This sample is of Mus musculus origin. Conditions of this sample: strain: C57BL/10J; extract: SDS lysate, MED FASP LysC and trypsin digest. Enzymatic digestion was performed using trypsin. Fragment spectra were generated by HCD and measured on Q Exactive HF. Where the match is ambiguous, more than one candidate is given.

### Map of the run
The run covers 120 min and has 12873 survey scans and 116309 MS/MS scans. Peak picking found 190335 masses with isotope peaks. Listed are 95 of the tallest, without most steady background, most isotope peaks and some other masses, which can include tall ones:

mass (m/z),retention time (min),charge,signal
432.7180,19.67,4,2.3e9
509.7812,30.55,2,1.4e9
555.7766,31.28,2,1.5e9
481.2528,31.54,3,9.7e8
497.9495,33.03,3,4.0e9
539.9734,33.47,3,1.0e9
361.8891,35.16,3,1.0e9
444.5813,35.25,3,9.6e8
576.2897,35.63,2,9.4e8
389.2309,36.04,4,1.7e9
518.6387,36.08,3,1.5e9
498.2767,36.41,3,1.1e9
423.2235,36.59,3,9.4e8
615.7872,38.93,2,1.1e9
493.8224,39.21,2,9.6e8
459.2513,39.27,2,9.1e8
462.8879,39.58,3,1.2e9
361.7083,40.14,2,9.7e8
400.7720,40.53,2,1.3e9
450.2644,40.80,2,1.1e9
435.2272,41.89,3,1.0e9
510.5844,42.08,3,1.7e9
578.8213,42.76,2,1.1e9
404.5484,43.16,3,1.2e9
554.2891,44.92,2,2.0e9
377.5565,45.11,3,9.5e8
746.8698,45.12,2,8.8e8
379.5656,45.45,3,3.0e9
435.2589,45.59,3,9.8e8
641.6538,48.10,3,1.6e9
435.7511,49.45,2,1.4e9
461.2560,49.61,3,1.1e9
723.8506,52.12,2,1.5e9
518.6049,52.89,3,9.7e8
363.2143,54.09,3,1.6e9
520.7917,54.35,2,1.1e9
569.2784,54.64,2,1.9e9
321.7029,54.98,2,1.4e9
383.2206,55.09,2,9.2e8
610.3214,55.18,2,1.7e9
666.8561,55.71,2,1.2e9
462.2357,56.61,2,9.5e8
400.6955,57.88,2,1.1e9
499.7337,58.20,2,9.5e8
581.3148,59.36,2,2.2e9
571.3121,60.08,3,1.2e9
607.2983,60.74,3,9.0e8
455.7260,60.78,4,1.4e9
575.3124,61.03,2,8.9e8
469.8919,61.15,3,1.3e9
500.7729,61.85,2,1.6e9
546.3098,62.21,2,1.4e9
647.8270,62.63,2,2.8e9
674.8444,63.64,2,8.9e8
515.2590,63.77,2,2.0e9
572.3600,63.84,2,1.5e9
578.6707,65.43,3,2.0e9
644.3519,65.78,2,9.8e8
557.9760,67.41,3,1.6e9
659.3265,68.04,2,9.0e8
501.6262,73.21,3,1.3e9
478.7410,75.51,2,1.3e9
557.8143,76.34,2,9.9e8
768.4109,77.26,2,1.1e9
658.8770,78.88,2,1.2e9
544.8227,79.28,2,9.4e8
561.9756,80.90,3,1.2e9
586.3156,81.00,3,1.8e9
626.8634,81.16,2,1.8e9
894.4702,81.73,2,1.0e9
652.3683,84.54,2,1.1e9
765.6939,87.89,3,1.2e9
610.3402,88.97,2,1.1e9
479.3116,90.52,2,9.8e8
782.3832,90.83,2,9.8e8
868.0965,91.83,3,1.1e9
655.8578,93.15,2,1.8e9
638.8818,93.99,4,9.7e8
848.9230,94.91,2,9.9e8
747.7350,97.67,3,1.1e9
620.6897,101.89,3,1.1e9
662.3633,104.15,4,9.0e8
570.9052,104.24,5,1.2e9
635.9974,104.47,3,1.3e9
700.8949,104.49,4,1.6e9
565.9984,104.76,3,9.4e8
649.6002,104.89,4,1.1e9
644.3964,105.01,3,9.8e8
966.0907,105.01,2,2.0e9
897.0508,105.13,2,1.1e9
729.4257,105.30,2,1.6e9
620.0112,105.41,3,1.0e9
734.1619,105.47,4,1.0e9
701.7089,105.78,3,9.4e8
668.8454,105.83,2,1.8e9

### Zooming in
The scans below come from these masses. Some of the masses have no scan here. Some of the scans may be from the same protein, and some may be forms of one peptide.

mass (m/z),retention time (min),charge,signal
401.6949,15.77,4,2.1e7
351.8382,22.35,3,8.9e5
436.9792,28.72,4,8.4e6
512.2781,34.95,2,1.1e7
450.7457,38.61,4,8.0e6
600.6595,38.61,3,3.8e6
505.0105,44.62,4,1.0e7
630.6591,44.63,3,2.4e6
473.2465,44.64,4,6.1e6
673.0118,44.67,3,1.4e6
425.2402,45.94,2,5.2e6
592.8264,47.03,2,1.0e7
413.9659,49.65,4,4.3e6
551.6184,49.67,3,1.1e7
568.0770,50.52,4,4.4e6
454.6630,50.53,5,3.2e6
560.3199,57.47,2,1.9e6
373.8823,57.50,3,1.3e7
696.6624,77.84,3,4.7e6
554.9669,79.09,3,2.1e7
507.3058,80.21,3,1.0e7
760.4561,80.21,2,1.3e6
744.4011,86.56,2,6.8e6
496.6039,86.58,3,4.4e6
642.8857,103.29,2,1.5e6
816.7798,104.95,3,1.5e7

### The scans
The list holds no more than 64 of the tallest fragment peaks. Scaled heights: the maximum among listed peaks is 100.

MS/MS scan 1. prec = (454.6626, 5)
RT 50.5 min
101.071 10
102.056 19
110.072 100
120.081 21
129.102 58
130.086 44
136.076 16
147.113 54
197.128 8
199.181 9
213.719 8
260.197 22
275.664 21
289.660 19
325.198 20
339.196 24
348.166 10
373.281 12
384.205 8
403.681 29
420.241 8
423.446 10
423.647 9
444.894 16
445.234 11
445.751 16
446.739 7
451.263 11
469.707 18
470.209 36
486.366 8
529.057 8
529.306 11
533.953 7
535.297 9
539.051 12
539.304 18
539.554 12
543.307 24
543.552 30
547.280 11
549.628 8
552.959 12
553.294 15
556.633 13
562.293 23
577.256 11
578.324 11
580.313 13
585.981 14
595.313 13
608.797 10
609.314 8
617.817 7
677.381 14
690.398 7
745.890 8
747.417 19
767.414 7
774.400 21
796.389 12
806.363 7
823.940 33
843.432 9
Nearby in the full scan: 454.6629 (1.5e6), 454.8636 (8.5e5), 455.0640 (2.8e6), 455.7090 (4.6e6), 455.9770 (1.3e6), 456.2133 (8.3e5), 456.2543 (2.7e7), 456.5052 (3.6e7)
Top candidate: VGHRQVVNMIRQGGNHLILK, probability 0.90
From: SH3 and multiple ankyrin repeat domains protein 2 (Shank2, Q80Z38)
Peak labels: immonium Q 101.07; immonium H 110.07; a2 129.10; y1-NH3 130.09; y1 147.11; y2 260.20; b5++ 289.66; b6++ 339.20; y3 373.28; y18^5 423.45; y18^5 13C 423.65; b8++ 445.75; precursor-NH3^5 451.26; y4 486.37; b15+++ 549.63; b5 578.32; b16+++ 595.31; b6 677.38; y12++ 690.40; y13++ 747.42; b15++ 823.94

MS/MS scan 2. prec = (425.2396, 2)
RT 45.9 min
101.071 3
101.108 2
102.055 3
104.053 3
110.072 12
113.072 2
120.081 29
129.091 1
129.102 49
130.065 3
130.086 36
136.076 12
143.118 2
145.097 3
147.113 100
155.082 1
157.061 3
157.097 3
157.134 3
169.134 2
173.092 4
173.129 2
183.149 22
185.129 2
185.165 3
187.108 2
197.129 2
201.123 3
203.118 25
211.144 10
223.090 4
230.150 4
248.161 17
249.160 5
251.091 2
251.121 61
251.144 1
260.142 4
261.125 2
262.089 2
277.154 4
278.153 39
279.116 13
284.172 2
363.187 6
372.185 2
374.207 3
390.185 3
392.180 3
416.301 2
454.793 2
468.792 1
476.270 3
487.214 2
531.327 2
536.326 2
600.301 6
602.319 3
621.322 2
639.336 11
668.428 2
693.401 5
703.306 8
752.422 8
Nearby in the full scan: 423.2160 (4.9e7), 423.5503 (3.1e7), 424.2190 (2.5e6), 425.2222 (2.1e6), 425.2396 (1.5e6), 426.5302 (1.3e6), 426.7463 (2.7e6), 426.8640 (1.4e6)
Top candidate: PLYIDTK, probability 0.99
From: SH3 and multiple ankyrin repeat domains protein 2 (Shank2, Q80Z38)
Peak labels: immonium K 101.11; y1-H2O 129.10; y1-NH3 130.09; immonium Y 136.08; y1 147.11; a2 183.15; b2 211.14; y2-H2O 230.15; y2 248.16; int(LY-CO) 249.16; int(LY) 277.15; y3 363.19; b3 374.21; int(YID) 392.18; y4 476.27; b5 602.32; y5-H2O 621.32; y5 639.34; y6 752.42

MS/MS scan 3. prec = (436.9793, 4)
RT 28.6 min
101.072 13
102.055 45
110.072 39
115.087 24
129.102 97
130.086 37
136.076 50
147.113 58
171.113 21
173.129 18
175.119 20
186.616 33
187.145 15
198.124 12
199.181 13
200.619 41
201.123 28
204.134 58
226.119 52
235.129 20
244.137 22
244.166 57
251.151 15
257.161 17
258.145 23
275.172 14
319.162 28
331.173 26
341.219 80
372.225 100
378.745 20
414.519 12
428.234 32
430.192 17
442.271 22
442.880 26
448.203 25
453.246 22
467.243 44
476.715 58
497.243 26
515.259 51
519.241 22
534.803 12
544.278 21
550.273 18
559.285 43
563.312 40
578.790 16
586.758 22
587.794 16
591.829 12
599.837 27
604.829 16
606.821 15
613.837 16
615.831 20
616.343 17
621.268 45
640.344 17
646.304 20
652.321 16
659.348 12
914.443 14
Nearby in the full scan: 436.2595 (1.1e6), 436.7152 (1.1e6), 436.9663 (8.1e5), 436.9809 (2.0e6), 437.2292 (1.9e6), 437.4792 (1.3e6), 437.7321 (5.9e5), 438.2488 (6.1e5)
Top candidate: SRSPSLNRLGGTAEDGK, probability 0.99
From: SH3 and multiple ankyrin repeat domains protein 2 (Shank2, Q80Z38)
Peak labels: immonium E 102.06; y1-H2O 129.10; y1-NH3 130.09; y1 147.11; y2 204.13; b2 244.14; y3 319.16; b3 331.17; y4-H2O 430.19; y4 448.20; b5-H2O 497.24; b5 515.26; y5 519.24; b10++ 534.80; y11-H2O++ 550.27; y11++ 559.29; b11++ 563.31; b12-H2O++ 604.83; y12-H2O++ 606.82; b12++ 613.84; y12++ 615.83; b13-H2O++ 640.34; y13++ 659.35

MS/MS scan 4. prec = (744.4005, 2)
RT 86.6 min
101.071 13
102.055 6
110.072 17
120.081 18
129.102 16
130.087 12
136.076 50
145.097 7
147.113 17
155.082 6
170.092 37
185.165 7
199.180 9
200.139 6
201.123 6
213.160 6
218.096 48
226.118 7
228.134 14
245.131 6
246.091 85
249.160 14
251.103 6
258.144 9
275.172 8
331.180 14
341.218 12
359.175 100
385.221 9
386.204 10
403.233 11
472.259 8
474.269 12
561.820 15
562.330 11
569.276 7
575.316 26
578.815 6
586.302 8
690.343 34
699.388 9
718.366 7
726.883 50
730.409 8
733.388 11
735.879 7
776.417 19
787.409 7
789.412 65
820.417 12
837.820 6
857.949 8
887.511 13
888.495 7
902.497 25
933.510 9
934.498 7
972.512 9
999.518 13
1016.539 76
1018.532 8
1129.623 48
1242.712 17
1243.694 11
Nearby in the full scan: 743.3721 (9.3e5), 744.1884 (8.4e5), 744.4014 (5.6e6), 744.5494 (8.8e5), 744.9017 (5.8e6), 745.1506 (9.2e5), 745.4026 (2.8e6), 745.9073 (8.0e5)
Top candidate: NMLINIVDTAQQK, probability 0.99
From: SH3 and multiple ankyrin repeat domains protein 2 (Shank2, Q80Z38)
Peak labels: immonium Q 101.07; y1-H2O 129.10; y1-NH3 130.09; y1 147.11; int(IV-CO) 185.17; int(IN-CO) 200.14; int(IV) 213.16; a2 218.10; int(IN) 228.13; int(ML) 245.13; b2 246.09; y2-NH3 258.14; y2 275.17; a3 331.18; int(LIN) 341.22; b3 359.18; y3-H2O 385.22; y3-NH3 386.20; y3 403.23; b4 472.26; y4 474.27; b5-NH3 569.28; y5 575.32; b5 586.30; y6 690.34; b6 699.39; precursor-NH3++ 735.88; y7 789.41; y8 902.50; y9-NH3 999.52; y9 1016.54; y10 1129.62; y11 1242.71

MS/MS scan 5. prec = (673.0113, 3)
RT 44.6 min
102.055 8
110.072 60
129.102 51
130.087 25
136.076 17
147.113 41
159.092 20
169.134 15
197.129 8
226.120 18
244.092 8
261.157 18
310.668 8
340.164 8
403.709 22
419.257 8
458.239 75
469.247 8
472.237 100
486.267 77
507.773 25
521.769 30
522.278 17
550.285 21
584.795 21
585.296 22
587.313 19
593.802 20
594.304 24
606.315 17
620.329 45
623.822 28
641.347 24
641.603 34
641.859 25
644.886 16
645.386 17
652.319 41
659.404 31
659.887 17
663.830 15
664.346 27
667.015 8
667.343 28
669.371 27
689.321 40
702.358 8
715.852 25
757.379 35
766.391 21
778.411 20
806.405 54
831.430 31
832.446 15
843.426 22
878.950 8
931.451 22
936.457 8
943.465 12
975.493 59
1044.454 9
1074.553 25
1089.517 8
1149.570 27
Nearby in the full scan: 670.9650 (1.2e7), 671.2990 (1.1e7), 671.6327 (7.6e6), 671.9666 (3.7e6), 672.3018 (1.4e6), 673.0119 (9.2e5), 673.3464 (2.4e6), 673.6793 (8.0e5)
Top candidate: RTQPHWHVGSPFTPGANK, probability 0.99
From: SH3 and multiple ankyrin repeat domains protein 2 (Shank2, Q80Z38)
Peak labels: immonium H 110.07; y1-H2O 129.10; y1-NH3 130.09; y1 147.11; immonium W 159.09; int(QP) 226.12; y2 261.16; b5++ 310.67; int(PGAN) 340.16; b6++ 403.71; y5-NH3 469.25; b7++ 472.24; y5 486.27; b8++ 521.77; b9++ 550.29; b10-H2O++ 584.80; b10-H2O++ 13C 585.30; y6 587.31; b10++ 593.80; b10++ 13C 594.30; y12++ 606.32; b5 620.33; precursor-H2O+++ 667.02; precursor-NH3+++ 667.34; b12++ 715.85; b13-H2O++ 757.38; b13++ 766.39; a6 778.41; b6 806.41; y8 831.43; b15++ 843.43; b16++ 878.95; b7 943.47; y10 975.49; y11 1074.55

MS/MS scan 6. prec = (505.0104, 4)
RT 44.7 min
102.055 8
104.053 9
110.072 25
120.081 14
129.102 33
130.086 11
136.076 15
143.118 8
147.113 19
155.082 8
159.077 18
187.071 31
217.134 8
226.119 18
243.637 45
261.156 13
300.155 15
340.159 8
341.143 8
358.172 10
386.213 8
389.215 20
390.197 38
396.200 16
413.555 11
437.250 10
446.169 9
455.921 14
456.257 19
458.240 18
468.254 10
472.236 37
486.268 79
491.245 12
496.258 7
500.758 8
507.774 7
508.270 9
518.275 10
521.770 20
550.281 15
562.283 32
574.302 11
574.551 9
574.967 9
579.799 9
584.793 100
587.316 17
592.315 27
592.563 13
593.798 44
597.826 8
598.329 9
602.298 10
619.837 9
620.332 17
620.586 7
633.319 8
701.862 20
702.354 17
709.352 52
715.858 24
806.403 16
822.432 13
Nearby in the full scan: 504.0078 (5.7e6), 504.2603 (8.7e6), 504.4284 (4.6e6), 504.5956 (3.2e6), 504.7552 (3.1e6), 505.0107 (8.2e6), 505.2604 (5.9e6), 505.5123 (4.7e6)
The same neutral mass as scan 5, at another charge and at about the same time. The peaks in common include that scan's b8++, b9++, b10++, b12++, y1, y2, y5 and y6.
Top candidate: RTQPHWHVGSPFTPGANK, probability 0.99
From: SH3 and multiple ankyrin repeat domains protein 2 (Shank2, Q80Z38)
Peak labels: immonium H 110.07; immonium F 120.08; y1-H2O 129.10; y1-NH3 130.09; y1 147.11; int(PG) 155.08; int(QP) 226.12; y5++ 243.64; y2 261.16; int(PGAN) 340.16; b3 386.21; y4 389.22; b10+++ 396.20; b7++ 472.24; y5 486.27; precursor-NH3++++ 500.76; b8++ 521.77; b9++ 550.28; b10-H2O++ 584.79; y6 587.32; b10++ 593.80; b5 620.33; b11-H2O++ 633.32; b12++ 715.86; b6 806.40

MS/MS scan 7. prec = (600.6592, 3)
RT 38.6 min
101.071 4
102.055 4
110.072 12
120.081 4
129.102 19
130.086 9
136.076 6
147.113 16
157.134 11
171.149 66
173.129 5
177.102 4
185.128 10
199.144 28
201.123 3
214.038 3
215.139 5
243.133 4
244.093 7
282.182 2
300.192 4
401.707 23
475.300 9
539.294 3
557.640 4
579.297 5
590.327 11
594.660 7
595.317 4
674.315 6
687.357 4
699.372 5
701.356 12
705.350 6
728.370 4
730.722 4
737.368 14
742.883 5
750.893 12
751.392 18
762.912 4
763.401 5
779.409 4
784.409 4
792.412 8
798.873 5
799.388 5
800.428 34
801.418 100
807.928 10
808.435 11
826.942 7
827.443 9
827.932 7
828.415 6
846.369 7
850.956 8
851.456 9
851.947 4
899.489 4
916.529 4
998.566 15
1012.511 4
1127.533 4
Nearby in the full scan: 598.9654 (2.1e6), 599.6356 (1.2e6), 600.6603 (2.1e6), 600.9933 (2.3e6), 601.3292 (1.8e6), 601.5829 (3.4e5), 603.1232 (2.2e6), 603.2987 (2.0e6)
Top candidate: VVTVTRNLDPDDTARK, probability 0.99
From: SH3 and multiple ankyrin repeat domains protein 2 (Shank2, Q80Z38)
Peak labels: y1-H2O 129.10; y1-NH3 130.09; y1 147.11; a2 171.15; int(VT-CO) 173.13; b2 199.14; int(VT) 201.12; b3-H2O 282.18; b3 300.19; y7++ 401.71; y4 475.30; y5 590.33; precursor-H2O+++ 594.66; y12++ 701.36; y6 705.35; y13++ 750.89; y13++ 13C 751.39; y14-H2O++ 792.41; y14++ 801.42; y15++ 850.96; y15++ 13C 851.46; b9 998.57; y9-H2O 1012.51; y10-NH3 1127.53

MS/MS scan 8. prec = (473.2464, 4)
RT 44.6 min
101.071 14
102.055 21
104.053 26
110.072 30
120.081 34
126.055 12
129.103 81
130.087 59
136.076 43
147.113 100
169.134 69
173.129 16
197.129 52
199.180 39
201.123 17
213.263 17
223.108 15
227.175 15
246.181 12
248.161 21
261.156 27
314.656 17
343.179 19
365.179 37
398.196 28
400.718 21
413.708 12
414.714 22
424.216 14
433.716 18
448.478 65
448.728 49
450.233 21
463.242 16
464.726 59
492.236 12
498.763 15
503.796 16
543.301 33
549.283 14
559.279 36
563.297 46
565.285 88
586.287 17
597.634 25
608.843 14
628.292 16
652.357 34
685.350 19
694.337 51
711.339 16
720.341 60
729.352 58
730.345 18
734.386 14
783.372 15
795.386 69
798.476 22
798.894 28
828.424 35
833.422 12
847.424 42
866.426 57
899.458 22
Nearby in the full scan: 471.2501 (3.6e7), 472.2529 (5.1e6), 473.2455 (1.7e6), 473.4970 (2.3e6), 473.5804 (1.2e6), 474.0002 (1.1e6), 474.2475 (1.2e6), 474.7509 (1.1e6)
Top candidate: VPPATRSDTVATMMREK, probability 0.99
From: SH3 and multiple ankyrin repeat domains protein 2 (Shank2, Q80Z38)
Peak labels: immonium E 102.06; immonium M 104.05; y1-H2O 129.10; y1-NH3 130.09; y1 147.11; a2 169.13; b2 197.13; y6++ 398.20; y15++++ 424.22; y7++ 433.72; y16++++ 448.48; y16++++ 13C 448.73; b9++ 463.24; y4 563.30; y15+++ 565.29; y16+++ 597.63; y5 694.34; y6 795.39; y14++ 798.89; y15++ 847.42; y7 866.43

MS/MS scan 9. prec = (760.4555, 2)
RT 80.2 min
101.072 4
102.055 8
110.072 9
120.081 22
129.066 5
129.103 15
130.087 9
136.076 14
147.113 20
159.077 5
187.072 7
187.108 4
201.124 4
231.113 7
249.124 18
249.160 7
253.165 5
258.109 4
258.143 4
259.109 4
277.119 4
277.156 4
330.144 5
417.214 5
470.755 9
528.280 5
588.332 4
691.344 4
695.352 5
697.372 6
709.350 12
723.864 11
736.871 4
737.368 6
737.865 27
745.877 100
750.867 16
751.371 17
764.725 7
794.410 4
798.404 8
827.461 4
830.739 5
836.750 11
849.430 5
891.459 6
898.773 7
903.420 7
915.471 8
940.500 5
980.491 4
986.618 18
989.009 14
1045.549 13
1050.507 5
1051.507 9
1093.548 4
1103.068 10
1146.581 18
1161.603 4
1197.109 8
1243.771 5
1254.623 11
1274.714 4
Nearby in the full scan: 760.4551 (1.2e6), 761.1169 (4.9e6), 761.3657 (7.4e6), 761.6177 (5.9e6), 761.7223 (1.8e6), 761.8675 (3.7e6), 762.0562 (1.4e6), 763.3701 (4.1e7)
Top candidate: LYSAVPGRLFVAVK, probability 0.45
From: SH3 and multiple ankyrin repeat domains protein 2 (Shank2, Q80Z38), if the peptide is right
Peak labels: immonium F 120.08; y1-H2O 129.10; y1-NH3 130.09; immonium Y 136.08; y1 147.11; a2 249.16; b2 277.16; b4-H2O 417.21; y9 986.62; y12 1243.77; b12 1274.71

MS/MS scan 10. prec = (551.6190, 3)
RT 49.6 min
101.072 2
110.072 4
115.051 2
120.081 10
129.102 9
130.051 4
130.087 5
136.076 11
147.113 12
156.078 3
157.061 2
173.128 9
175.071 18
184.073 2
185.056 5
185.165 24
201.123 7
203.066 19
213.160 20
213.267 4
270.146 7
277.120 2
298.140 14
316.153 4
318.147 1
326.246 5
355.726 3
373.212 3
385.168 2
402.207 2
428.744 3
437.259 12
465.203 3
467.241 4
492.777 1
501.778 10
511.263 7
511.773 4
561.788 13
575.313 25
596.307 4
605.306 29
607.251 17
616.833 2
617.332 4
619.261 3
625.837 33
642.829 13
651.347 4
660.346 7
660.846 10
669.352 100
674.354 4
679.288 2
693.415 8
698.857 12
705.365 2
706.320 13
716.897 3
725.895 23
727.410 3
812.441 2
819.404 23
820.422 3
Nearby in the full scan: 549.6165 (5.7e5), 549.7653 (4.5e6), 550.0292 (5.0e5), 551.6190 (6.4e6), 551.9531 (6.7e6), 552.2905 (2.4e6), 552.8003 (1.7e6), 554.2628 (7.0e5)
Top candidate: DSLSTFEYPGPRRK, probability 0.99
From: SH3 and multiple ankyrin repeat domains protein 2 (Shank2, Q80Z38)
Peak labels: immonium F 120.08; y1-H2O 129.10; y1-NH3 130.09; immonium Y 136.08; y1 147.11; int(SL-CO) 173.13; a2 175.07; b2-H2O 185.06; int(SL) 201.12; b2 203.07; int(FE) 277.12; b3-H2O 298.14; b3 316.15; int(YPG) 318.15; y6++ 355.73; b4-H2O 385.17; y7-NH3++ 428.74; y7++ 437.26; y8-H2O++ 492.78; y8++ 501.78; y9++ 575.31; y10-H2O++ 616.83; y10-H2O++ 13C 617.33; y10++ 625.84; y11-H2O++ 660.35; y11-H2O++ 13C 660.85; y11++ 669.35; y6-NH3 693.42; y12-H2O++ 716.90; y12++ 725.90

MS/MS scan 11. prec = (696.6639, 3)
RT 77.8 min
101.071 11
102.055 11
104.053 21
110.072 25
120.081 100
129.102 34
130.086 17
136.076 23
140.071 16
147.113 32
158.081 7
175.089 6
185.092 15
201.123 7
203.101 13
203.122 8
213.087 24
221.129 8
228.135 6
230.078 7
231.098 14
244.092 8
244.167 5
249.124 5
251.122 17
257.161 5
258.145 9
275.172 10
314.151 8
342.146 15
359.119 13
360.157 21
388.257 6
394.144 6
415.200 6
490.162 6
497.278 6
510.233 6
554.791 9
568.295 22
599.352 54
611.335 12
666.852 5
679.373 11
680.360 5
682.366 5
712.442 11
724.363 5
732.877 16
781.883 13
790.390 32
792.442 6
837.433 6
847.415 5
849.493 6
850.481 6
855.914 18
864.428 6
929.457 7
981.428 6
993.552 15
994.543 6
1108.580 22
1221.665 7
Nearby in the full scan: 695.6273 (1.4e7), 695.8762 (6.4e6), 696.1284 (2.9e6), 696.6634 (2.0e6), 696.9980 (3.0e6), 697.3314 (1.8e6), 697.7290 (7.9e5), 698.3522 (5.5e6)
Top candidate: ETFMDNEIDGSHLPNLQK, probability 0.99
From: SH3 and multiple ankyrin repeat domains protein 2 (Shank2, Q80Z38)
Peak labels: immonium Q 101.07; a1 102.06; immonium M 104.05; immonium H 110.07; immonium F 120.08; y1-H2O 129.10; y1-NH3 130.09; y1 147.11; a2 203.10; b2-H2O 213.09; int(TF-CO) 221.13; int(NL) 228.14; int(DN) 230.08; b2 231.10; int(NE) 244.09; int(TF) 249.12; y2-H2O 257.16; y2-NH3 258.15; y2 275.17; int(DNE) 359.12; b3-H2O 360.16; y3 388.26; int(FMD) 394.14; int(MDNE) 490.16; y9++ 497.28; y10++ 554.79; y5 599.35; y11++ 611.34; y12-H2O++ 666.85; y6 712.44; y13-NH3++ 724.36; y13++ 732.88; y14-NH3++ 781.88; y14++ 790.39; y7 849.49; y15++ 855.91; y16++ 929.46; y9 993.55; y10 1108.58; y11 1221.67

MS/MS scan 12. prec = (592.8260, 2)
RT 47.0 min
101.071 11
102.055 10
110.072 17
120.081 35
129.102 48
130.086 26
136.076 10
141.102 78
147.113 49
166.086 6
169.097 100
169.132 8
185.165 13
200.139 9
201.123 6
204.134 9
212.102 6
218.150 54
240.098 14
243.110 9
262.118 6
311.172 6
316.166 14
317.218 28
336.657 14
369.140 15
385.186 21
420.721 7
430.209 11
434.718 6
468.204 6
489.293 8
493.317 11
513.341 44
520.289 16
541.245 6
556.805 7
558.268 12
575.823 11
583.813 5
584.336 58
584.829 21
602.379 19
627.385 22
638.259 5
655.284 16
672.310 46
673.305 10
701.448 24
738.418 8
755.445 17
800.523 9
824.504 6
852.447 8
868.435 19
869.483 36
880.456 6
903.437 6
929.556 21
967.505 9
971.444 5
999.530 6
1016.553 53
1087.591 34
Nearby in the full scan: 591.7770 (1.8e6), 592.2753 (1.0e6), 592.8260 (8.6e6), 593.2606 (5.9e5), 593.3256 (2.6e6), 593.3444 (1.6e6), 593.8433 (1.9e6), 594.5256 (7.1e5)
Top candidate: PAFNQNPVVAK, probability 0.99
From: SH3 and multiple ankyrin repeat domains protein 2 (Shank2, Q80Z38)
Peak labels: immonium Q 101.07; immonium F 120.08; y1-H2O 129.10; y1-NH3 130.09; a2 141.10; y1 147.11; b2 169.10; y2-H2O 200.14; y2-NH3 201.12; int(NP) 212.10; y2 218.15; int(NQ) 243.11; int(FN) 262.12; int(NPV) 311.17; b3 316.17; y3 317.22; b4 430.21; y5 513.34; b5-NH3 541.25; b5 558.27; y6 627.39; b6-NH3 655.28; b6 672.31; y7-NH3 738.42; y7 755.45; b8 868.44; y8 869.48; b9 967.51; y9-NH3 999.53; y9 1016.55; y10 1087.59

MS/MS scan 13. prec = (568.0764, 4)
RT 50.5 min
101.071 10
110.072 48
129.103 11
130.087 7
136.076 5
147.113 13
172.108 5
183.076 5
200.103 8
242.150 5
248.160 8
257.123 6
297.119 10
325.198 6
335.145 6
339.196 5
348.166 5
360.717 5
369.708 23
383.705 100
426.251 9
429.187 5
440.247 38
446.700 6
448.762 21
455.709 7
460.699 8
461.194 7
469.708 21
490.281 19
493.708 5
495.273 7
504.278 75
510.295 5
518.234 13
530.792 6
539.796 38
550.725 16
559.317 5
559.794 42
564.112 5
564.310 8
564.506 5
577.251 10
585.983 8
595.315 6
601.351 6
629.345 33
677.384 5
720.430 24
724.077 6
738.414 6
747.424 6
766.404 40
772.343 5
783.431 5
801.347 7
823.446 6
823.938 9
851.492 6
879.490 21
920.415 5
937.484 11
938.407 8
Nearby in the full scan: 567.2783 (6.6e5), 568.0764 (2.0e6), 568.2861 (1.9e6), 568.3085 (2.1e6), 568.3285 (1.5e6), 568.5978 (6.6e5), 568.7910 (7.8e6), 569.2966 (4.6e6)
The same neutral mass as scan 1, at another charge and at about the same time. Shared peaks include that scan's b6, b6++, b15++, b16+++, y1 and y13++.
Top candidate: VGHRQVVNMIRQGGNHLILK, probability 0.90
From: SH3 and multiple ankyrin repeat domains protein 2 (Shank2, Q80Z38)
Peak labels: immonium Q 101.07; immonium H 110.07; a2 129.10; y1-NH3 130.09; y1 147.11; b6++ 339.20; b16+++ 595.32; b6 677.38; y19+++ 724.08; y13++ 747.42; b15++ 823.94

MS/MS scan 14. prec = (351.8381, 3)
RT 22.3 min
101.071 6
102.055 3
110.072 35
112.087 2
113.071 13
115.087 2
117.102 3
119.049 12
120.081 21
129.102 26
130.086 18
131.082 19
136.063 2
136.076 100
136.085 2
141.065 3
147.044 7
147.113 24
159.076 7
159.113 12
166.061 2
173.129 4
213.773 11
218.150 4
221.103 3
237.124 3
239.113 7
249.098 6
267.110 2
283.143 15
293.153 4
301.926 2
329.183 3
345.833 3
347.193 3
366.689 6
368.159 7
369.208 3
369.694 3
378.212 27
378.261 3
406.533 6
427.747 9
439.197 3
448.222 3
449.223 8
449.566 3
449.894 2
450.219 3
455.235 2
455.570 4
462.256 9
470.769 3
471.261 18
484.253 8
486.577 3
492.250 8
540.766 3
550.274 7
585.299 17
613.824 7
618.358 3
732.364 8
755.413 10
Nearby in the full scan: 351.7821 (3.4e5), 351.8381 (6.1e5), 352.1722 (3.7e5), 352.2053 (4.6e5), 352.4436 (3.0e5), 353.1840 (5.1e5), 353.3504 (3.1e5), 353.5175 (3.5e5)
Top candidate: GTYFTHEAK, probability 0.99
From: Cell adhesion molecule 1 (Cadm1, Q8R5M8)
Peak labels: immonium E 102.06; immonium H 110.07; immonium F 120.08; y1-H2O 129.10; y1-NH3 130.09; a2 131.08; immonium Y 136.08; b2-H2O 141.07; y1 147.11; b2 159.08; y2 218.15; int(TH-H2O) 221.10; int(TH) 239.11; int(HE-H2O) 249.10; int(HE) 267.11; y5++ 293.15; y3-H2O 329.18; precursor-H2O+++ 345.83; y3 347.19; y6++ 366.69; int(THE) 368.16; int(THEA) 439.20; y7++ 448.22; y4 484.25; y5 585.30; y6 732.36

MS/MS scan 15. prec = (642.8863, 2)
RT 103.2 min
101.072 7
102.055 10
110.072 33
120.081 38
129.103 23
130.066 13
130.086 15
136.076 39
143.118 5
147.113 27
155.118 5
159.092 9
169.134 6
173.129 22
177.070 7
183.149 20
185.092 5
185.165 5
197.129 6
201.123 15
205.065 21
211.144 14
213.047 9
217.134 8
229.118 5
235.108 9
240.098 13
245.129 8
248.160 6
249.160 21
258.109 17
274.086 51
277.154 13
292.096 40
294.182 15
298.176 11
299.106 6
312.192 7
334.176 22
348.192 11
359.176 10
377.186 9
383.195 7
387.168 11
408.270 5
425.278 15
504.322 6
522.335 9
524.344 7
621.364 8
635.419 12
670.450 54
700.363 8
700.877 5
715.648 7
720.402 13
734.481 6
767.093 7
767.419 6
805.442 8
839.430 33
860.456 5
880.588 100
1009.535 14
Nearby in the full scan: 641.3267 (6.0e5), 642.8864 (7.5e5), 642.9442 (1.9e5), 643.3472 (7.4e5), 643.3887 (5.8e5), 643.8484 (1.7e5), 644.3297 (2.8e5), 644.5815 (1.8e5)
Top candidate: TCSIPIPTIIVK, probability 0.90
From: SH3 and multiple ankyrin repeat domains protein 2 (Shank2, Q80Z38)
Peak labels: y1-H2O 129.10; y1-NH3 130.09; y1 147.11; a2 177.07; b2 205.07; b3-H2O 274.09; b3 292.10; int(IPT-H2O) 294.18; int(SIP) 298.18; int(IPT) 312.19; b4-H2O 387.17; int(IPTI) 425.28; int(PTIIV) 524.34; y6 670.45; y8 880.59

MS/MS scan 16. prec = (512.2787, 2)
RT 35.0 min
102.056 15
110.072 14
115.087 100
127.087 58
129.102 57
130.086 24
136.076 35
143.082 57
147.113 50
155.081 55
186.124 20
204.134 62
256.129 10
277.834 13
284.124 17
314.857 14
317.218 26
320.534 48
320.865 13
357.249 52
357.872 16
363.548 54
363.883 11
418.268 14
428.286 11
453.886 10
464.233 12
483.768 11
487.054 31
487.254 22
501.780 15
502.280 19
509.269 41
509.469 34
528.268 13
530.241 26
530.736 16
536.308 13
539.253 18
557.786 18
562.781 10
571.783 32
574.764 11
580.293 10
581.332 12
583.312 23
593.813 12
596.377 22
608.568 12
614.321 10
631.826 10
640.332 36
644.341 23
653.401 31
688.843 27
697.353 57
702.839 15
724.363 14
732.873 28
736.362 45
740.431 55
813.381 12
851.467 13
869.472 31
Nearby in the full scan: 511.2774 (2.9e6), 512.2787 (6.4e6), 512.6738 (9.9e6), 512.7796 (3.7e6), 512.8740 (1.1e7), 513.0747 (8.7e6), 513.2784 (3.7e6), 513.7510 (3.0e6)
Top candidate: GPESGPAAPLK, probability 0.99
From: SH3 and multiple ankyrin repeat domains protein 2 (Shank2, Q80Z38)
Peak labels: immonium E 102.06; a2 127.09; y1-H2O 129.10; y1-NH3 130.09; y1 147.11; b2 155.08; a3 256.13; b3 284.12; y3 357.25; y4 428.29; y10++ 483.77; y6 596.38; y7 653.40; y8 740.43; y9-H2O 851.47; y9 869.47

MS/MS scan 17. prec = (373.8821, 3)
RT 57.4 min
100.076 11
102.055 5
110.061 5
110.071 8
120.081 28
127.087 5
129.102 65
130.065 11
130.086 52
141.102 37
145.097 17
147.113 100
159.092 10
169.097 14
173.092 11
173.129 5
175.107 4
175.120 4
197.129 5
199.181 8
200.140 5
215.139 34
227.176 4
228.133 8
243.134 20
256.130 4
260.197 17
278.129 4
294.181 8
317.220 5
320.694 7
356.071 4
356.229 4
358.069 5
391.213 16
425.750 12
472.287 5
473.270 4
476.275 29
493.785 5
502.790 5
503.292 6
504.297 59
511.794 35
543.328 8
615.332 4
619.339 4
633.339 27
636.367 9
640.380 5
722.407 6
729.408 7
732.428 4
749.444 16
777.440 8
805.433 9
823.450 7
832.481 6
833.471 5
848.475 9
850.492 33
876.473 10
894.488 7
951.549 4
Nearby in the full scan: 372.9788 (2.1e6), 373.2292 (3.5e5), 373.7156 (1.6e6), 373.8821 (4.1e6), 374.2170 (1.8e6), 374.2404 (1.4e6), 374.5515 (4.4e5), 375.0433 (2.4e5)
Top candidate: PATTIRWFK, probability 0.99
From: Cell adhesion molecule 1 (Cadm1, Q8R5M8)
Peak labels: immonium F 120.08; y1-H2O 129.10; y1-NH3 130.09; a2 141.10; int(AT-CO) 145.10; y1 147.11; immonium W 159.09; b2 169.10; int(AT) 173.09; int(TI-H2O) 197.13; int(TI) 215.14; y2 294.18; b6++ 320.69; y6++ 425.75; int(TTIR) 472.29; y7++ 476.28; y8-H2O++ 502.79; y8-H2O++ 13C 503.29; y8++ 511.79; y4-NH3 619.34; y4 636.37; b6 640.38; y5-NH3 732.43; y5 749.44; y6-H2O 832.48; y6-NH3 833.47; y6 850.49; y7 951.55

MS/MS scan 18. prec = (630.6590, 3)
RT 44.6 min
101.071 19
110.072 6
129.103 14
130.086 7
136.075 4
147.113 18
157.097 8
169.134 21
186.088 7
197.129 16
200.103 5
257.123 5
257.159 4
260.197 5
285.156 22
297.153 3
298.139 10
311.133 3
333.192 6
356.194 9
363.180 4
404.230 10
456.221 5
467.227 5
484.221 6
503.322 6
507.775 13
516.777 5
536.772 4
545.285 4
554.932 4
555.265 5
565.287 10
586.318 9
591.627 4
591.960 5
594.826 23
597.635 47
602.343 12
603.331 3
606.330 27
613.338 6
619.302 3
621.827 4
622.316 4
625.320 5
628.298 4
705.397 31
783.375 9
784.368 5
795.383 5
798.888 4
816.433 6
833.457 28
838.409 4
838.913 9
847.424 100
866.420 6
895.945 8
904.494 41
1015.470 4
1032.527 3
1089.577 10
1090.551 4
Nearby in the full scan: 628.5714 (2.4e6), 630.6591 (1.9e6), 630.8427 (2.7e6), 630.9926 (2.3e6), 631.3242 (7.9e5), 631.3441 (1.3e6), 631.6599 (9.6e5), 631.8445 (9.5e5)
The same neutral mass as scan 8, in a different charge state and at about the same time. Recurring here: scan 8's b2, y1, y6, y7, y14++, y15++, y15+++ and y16+++.
Top candidate: VPPATRSDTVATMMREK, probability 0.90
From: SH3 and multiple ankyrin repeat domains protein 2 (Shank2, Q80Z38)
Peak labels: y1-H2O 129.10; y1-NH3 130.09; y1 147.11; a2 169.13; b2 197.13; y4-H2O 545.29; y15+++ 565.29; y16+++ 597.64; y6 795.38; y14++ 798.89; y15-H2O++ 838.41; y15-NH3++ 838.91; y15++ 847.42; y7 866.42; y16++ 895.95

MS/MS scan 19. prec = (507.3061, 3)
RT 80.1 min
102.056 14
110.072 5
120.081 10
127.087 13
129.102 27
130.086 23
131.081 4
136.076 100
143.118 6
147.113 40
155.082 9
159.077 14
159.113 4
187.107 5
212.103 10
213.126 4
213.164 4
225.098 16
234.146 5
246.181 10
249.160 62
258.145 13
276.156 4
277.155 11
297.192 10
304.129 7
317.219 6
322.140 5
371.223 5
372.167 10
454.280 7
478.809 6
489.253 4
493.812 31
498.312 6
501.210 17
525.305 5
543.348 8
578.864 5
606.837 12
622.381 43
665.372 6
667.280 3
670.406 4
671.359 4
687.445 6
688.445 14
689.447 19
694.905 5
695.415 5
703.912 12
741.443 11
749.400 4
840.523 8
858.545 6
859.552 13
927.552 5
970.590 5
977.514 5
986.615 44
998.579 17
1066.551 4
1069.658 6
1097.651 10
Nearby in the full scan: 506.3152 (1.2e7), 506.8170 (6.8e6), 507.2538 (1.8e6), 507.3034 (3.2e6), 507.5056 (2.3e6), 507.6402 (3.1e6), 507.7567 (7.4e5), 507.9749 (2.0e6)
Top candidate: LYSAVPGRLFVAVK, probability 0.99
From: SH3 and multiple ankyrin repeat domains protein 2 (Shank2, Q80Z38)
Peak labels: immonium F 120.08; int(PG-CO) 127.09; y1-H2O 129.10; y1-NH3 130.09; int(SA-CO) 131.08; immonium Y 136.08; y1 147.11; int(PG) 155.08; int(SA) 159.08; y3++ 159.11; y2 246.18; a2 249.16; int(SAV) 258.15; b2 277.16; int(YSA-H2O) 304.13; y3 317.22; int(YSA) 322.14; y9++ 493.81; y10++ 543.35; y11++ 578.86; y12++ 622.38; int(PGRLFV) 670.41; y13-H2O++ 694.91; y13++ 703.91; y9 986.62

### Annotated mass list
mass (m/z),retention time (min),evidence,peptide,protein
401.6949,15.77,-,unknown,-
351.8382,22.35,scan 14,GTYFTHEAK,Cadm1
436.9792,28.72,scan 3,SRSPSLNRLGGTAEDGK,Shank2
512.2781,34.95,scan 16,GPESGPAAPLK,Shank2
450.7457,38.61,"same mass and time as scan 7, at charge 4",VVTVTRNLDPDDTARK,Shank2
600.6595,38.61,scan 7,VVTVTRNLDPDDTARK,Shank2
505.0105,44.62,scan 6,RTQPHWHVGSPFTPGANK,Shank2
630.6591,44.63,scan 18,VPPATRSDTVATMMREK,Shank2
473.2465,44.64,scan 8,VPPATRSDTVATMMREK,Shank2
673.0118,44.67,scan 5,RTQPHWHVGSPFTPGANK,Shank2
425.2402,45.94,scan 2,PLYIDTK,Shank2
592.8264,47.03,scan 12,PAFNQNPVVAK,Shank2
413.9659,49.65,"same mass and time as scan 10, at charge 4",DSLSTFEYPGPRRK,Shank2
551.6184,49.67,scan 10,DSLSTFEYPGPRRK,Shank2
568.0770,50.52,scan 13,VGHRQVVNMIRQGGNHLILK,Shank2
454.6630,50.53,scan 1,VGHRQVVNMIRQGGNHLILK,Shank2
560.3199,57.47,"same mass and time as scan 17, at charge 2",PATTIRWFK,Cadm1
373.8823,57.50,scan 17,PATTIRWFK,Cadm1
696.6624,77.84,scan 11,ETFMDNEIDGSHLPNLQK,Shank2
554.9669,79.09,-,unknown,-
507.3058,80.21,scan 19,LYSAVPGRLFVAVK,Shank2
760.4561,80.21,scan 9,LYSAVPGRLFVAVK (only a guess),"Shank2, if the peptide is right"
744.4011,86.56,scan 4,NMLINIVDTAQQK,Shank2
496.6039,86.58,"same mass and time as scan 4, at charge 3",NMLINIVDTAQQK,Shank2
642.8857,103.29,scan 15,TCSIPIPTIIVK,Shank2
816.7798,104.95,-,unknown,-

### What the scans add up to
- Scans 1, 2, 3, 4, 5, 6, 7, 8, 10, 11, 12, 13, 15, 16, 18 and 19: 13 peptides of SH3 and multiple ankyrin repeat domains protein 2 (Shank2, Q80Z38). These scans cover residues 94-156, 317-352, 547-574, 652-663, 806-816, 871-877, 922-934 and 1432-1449 of its 1476 residues. Scan 9 may belong here too.
- Scans 14 and 17: 2 peptides of Cell adhesion molecule 1 (Cadm1, Q8R5M8). These scans cover residues 176-184 and 418-426 of its 456 residues.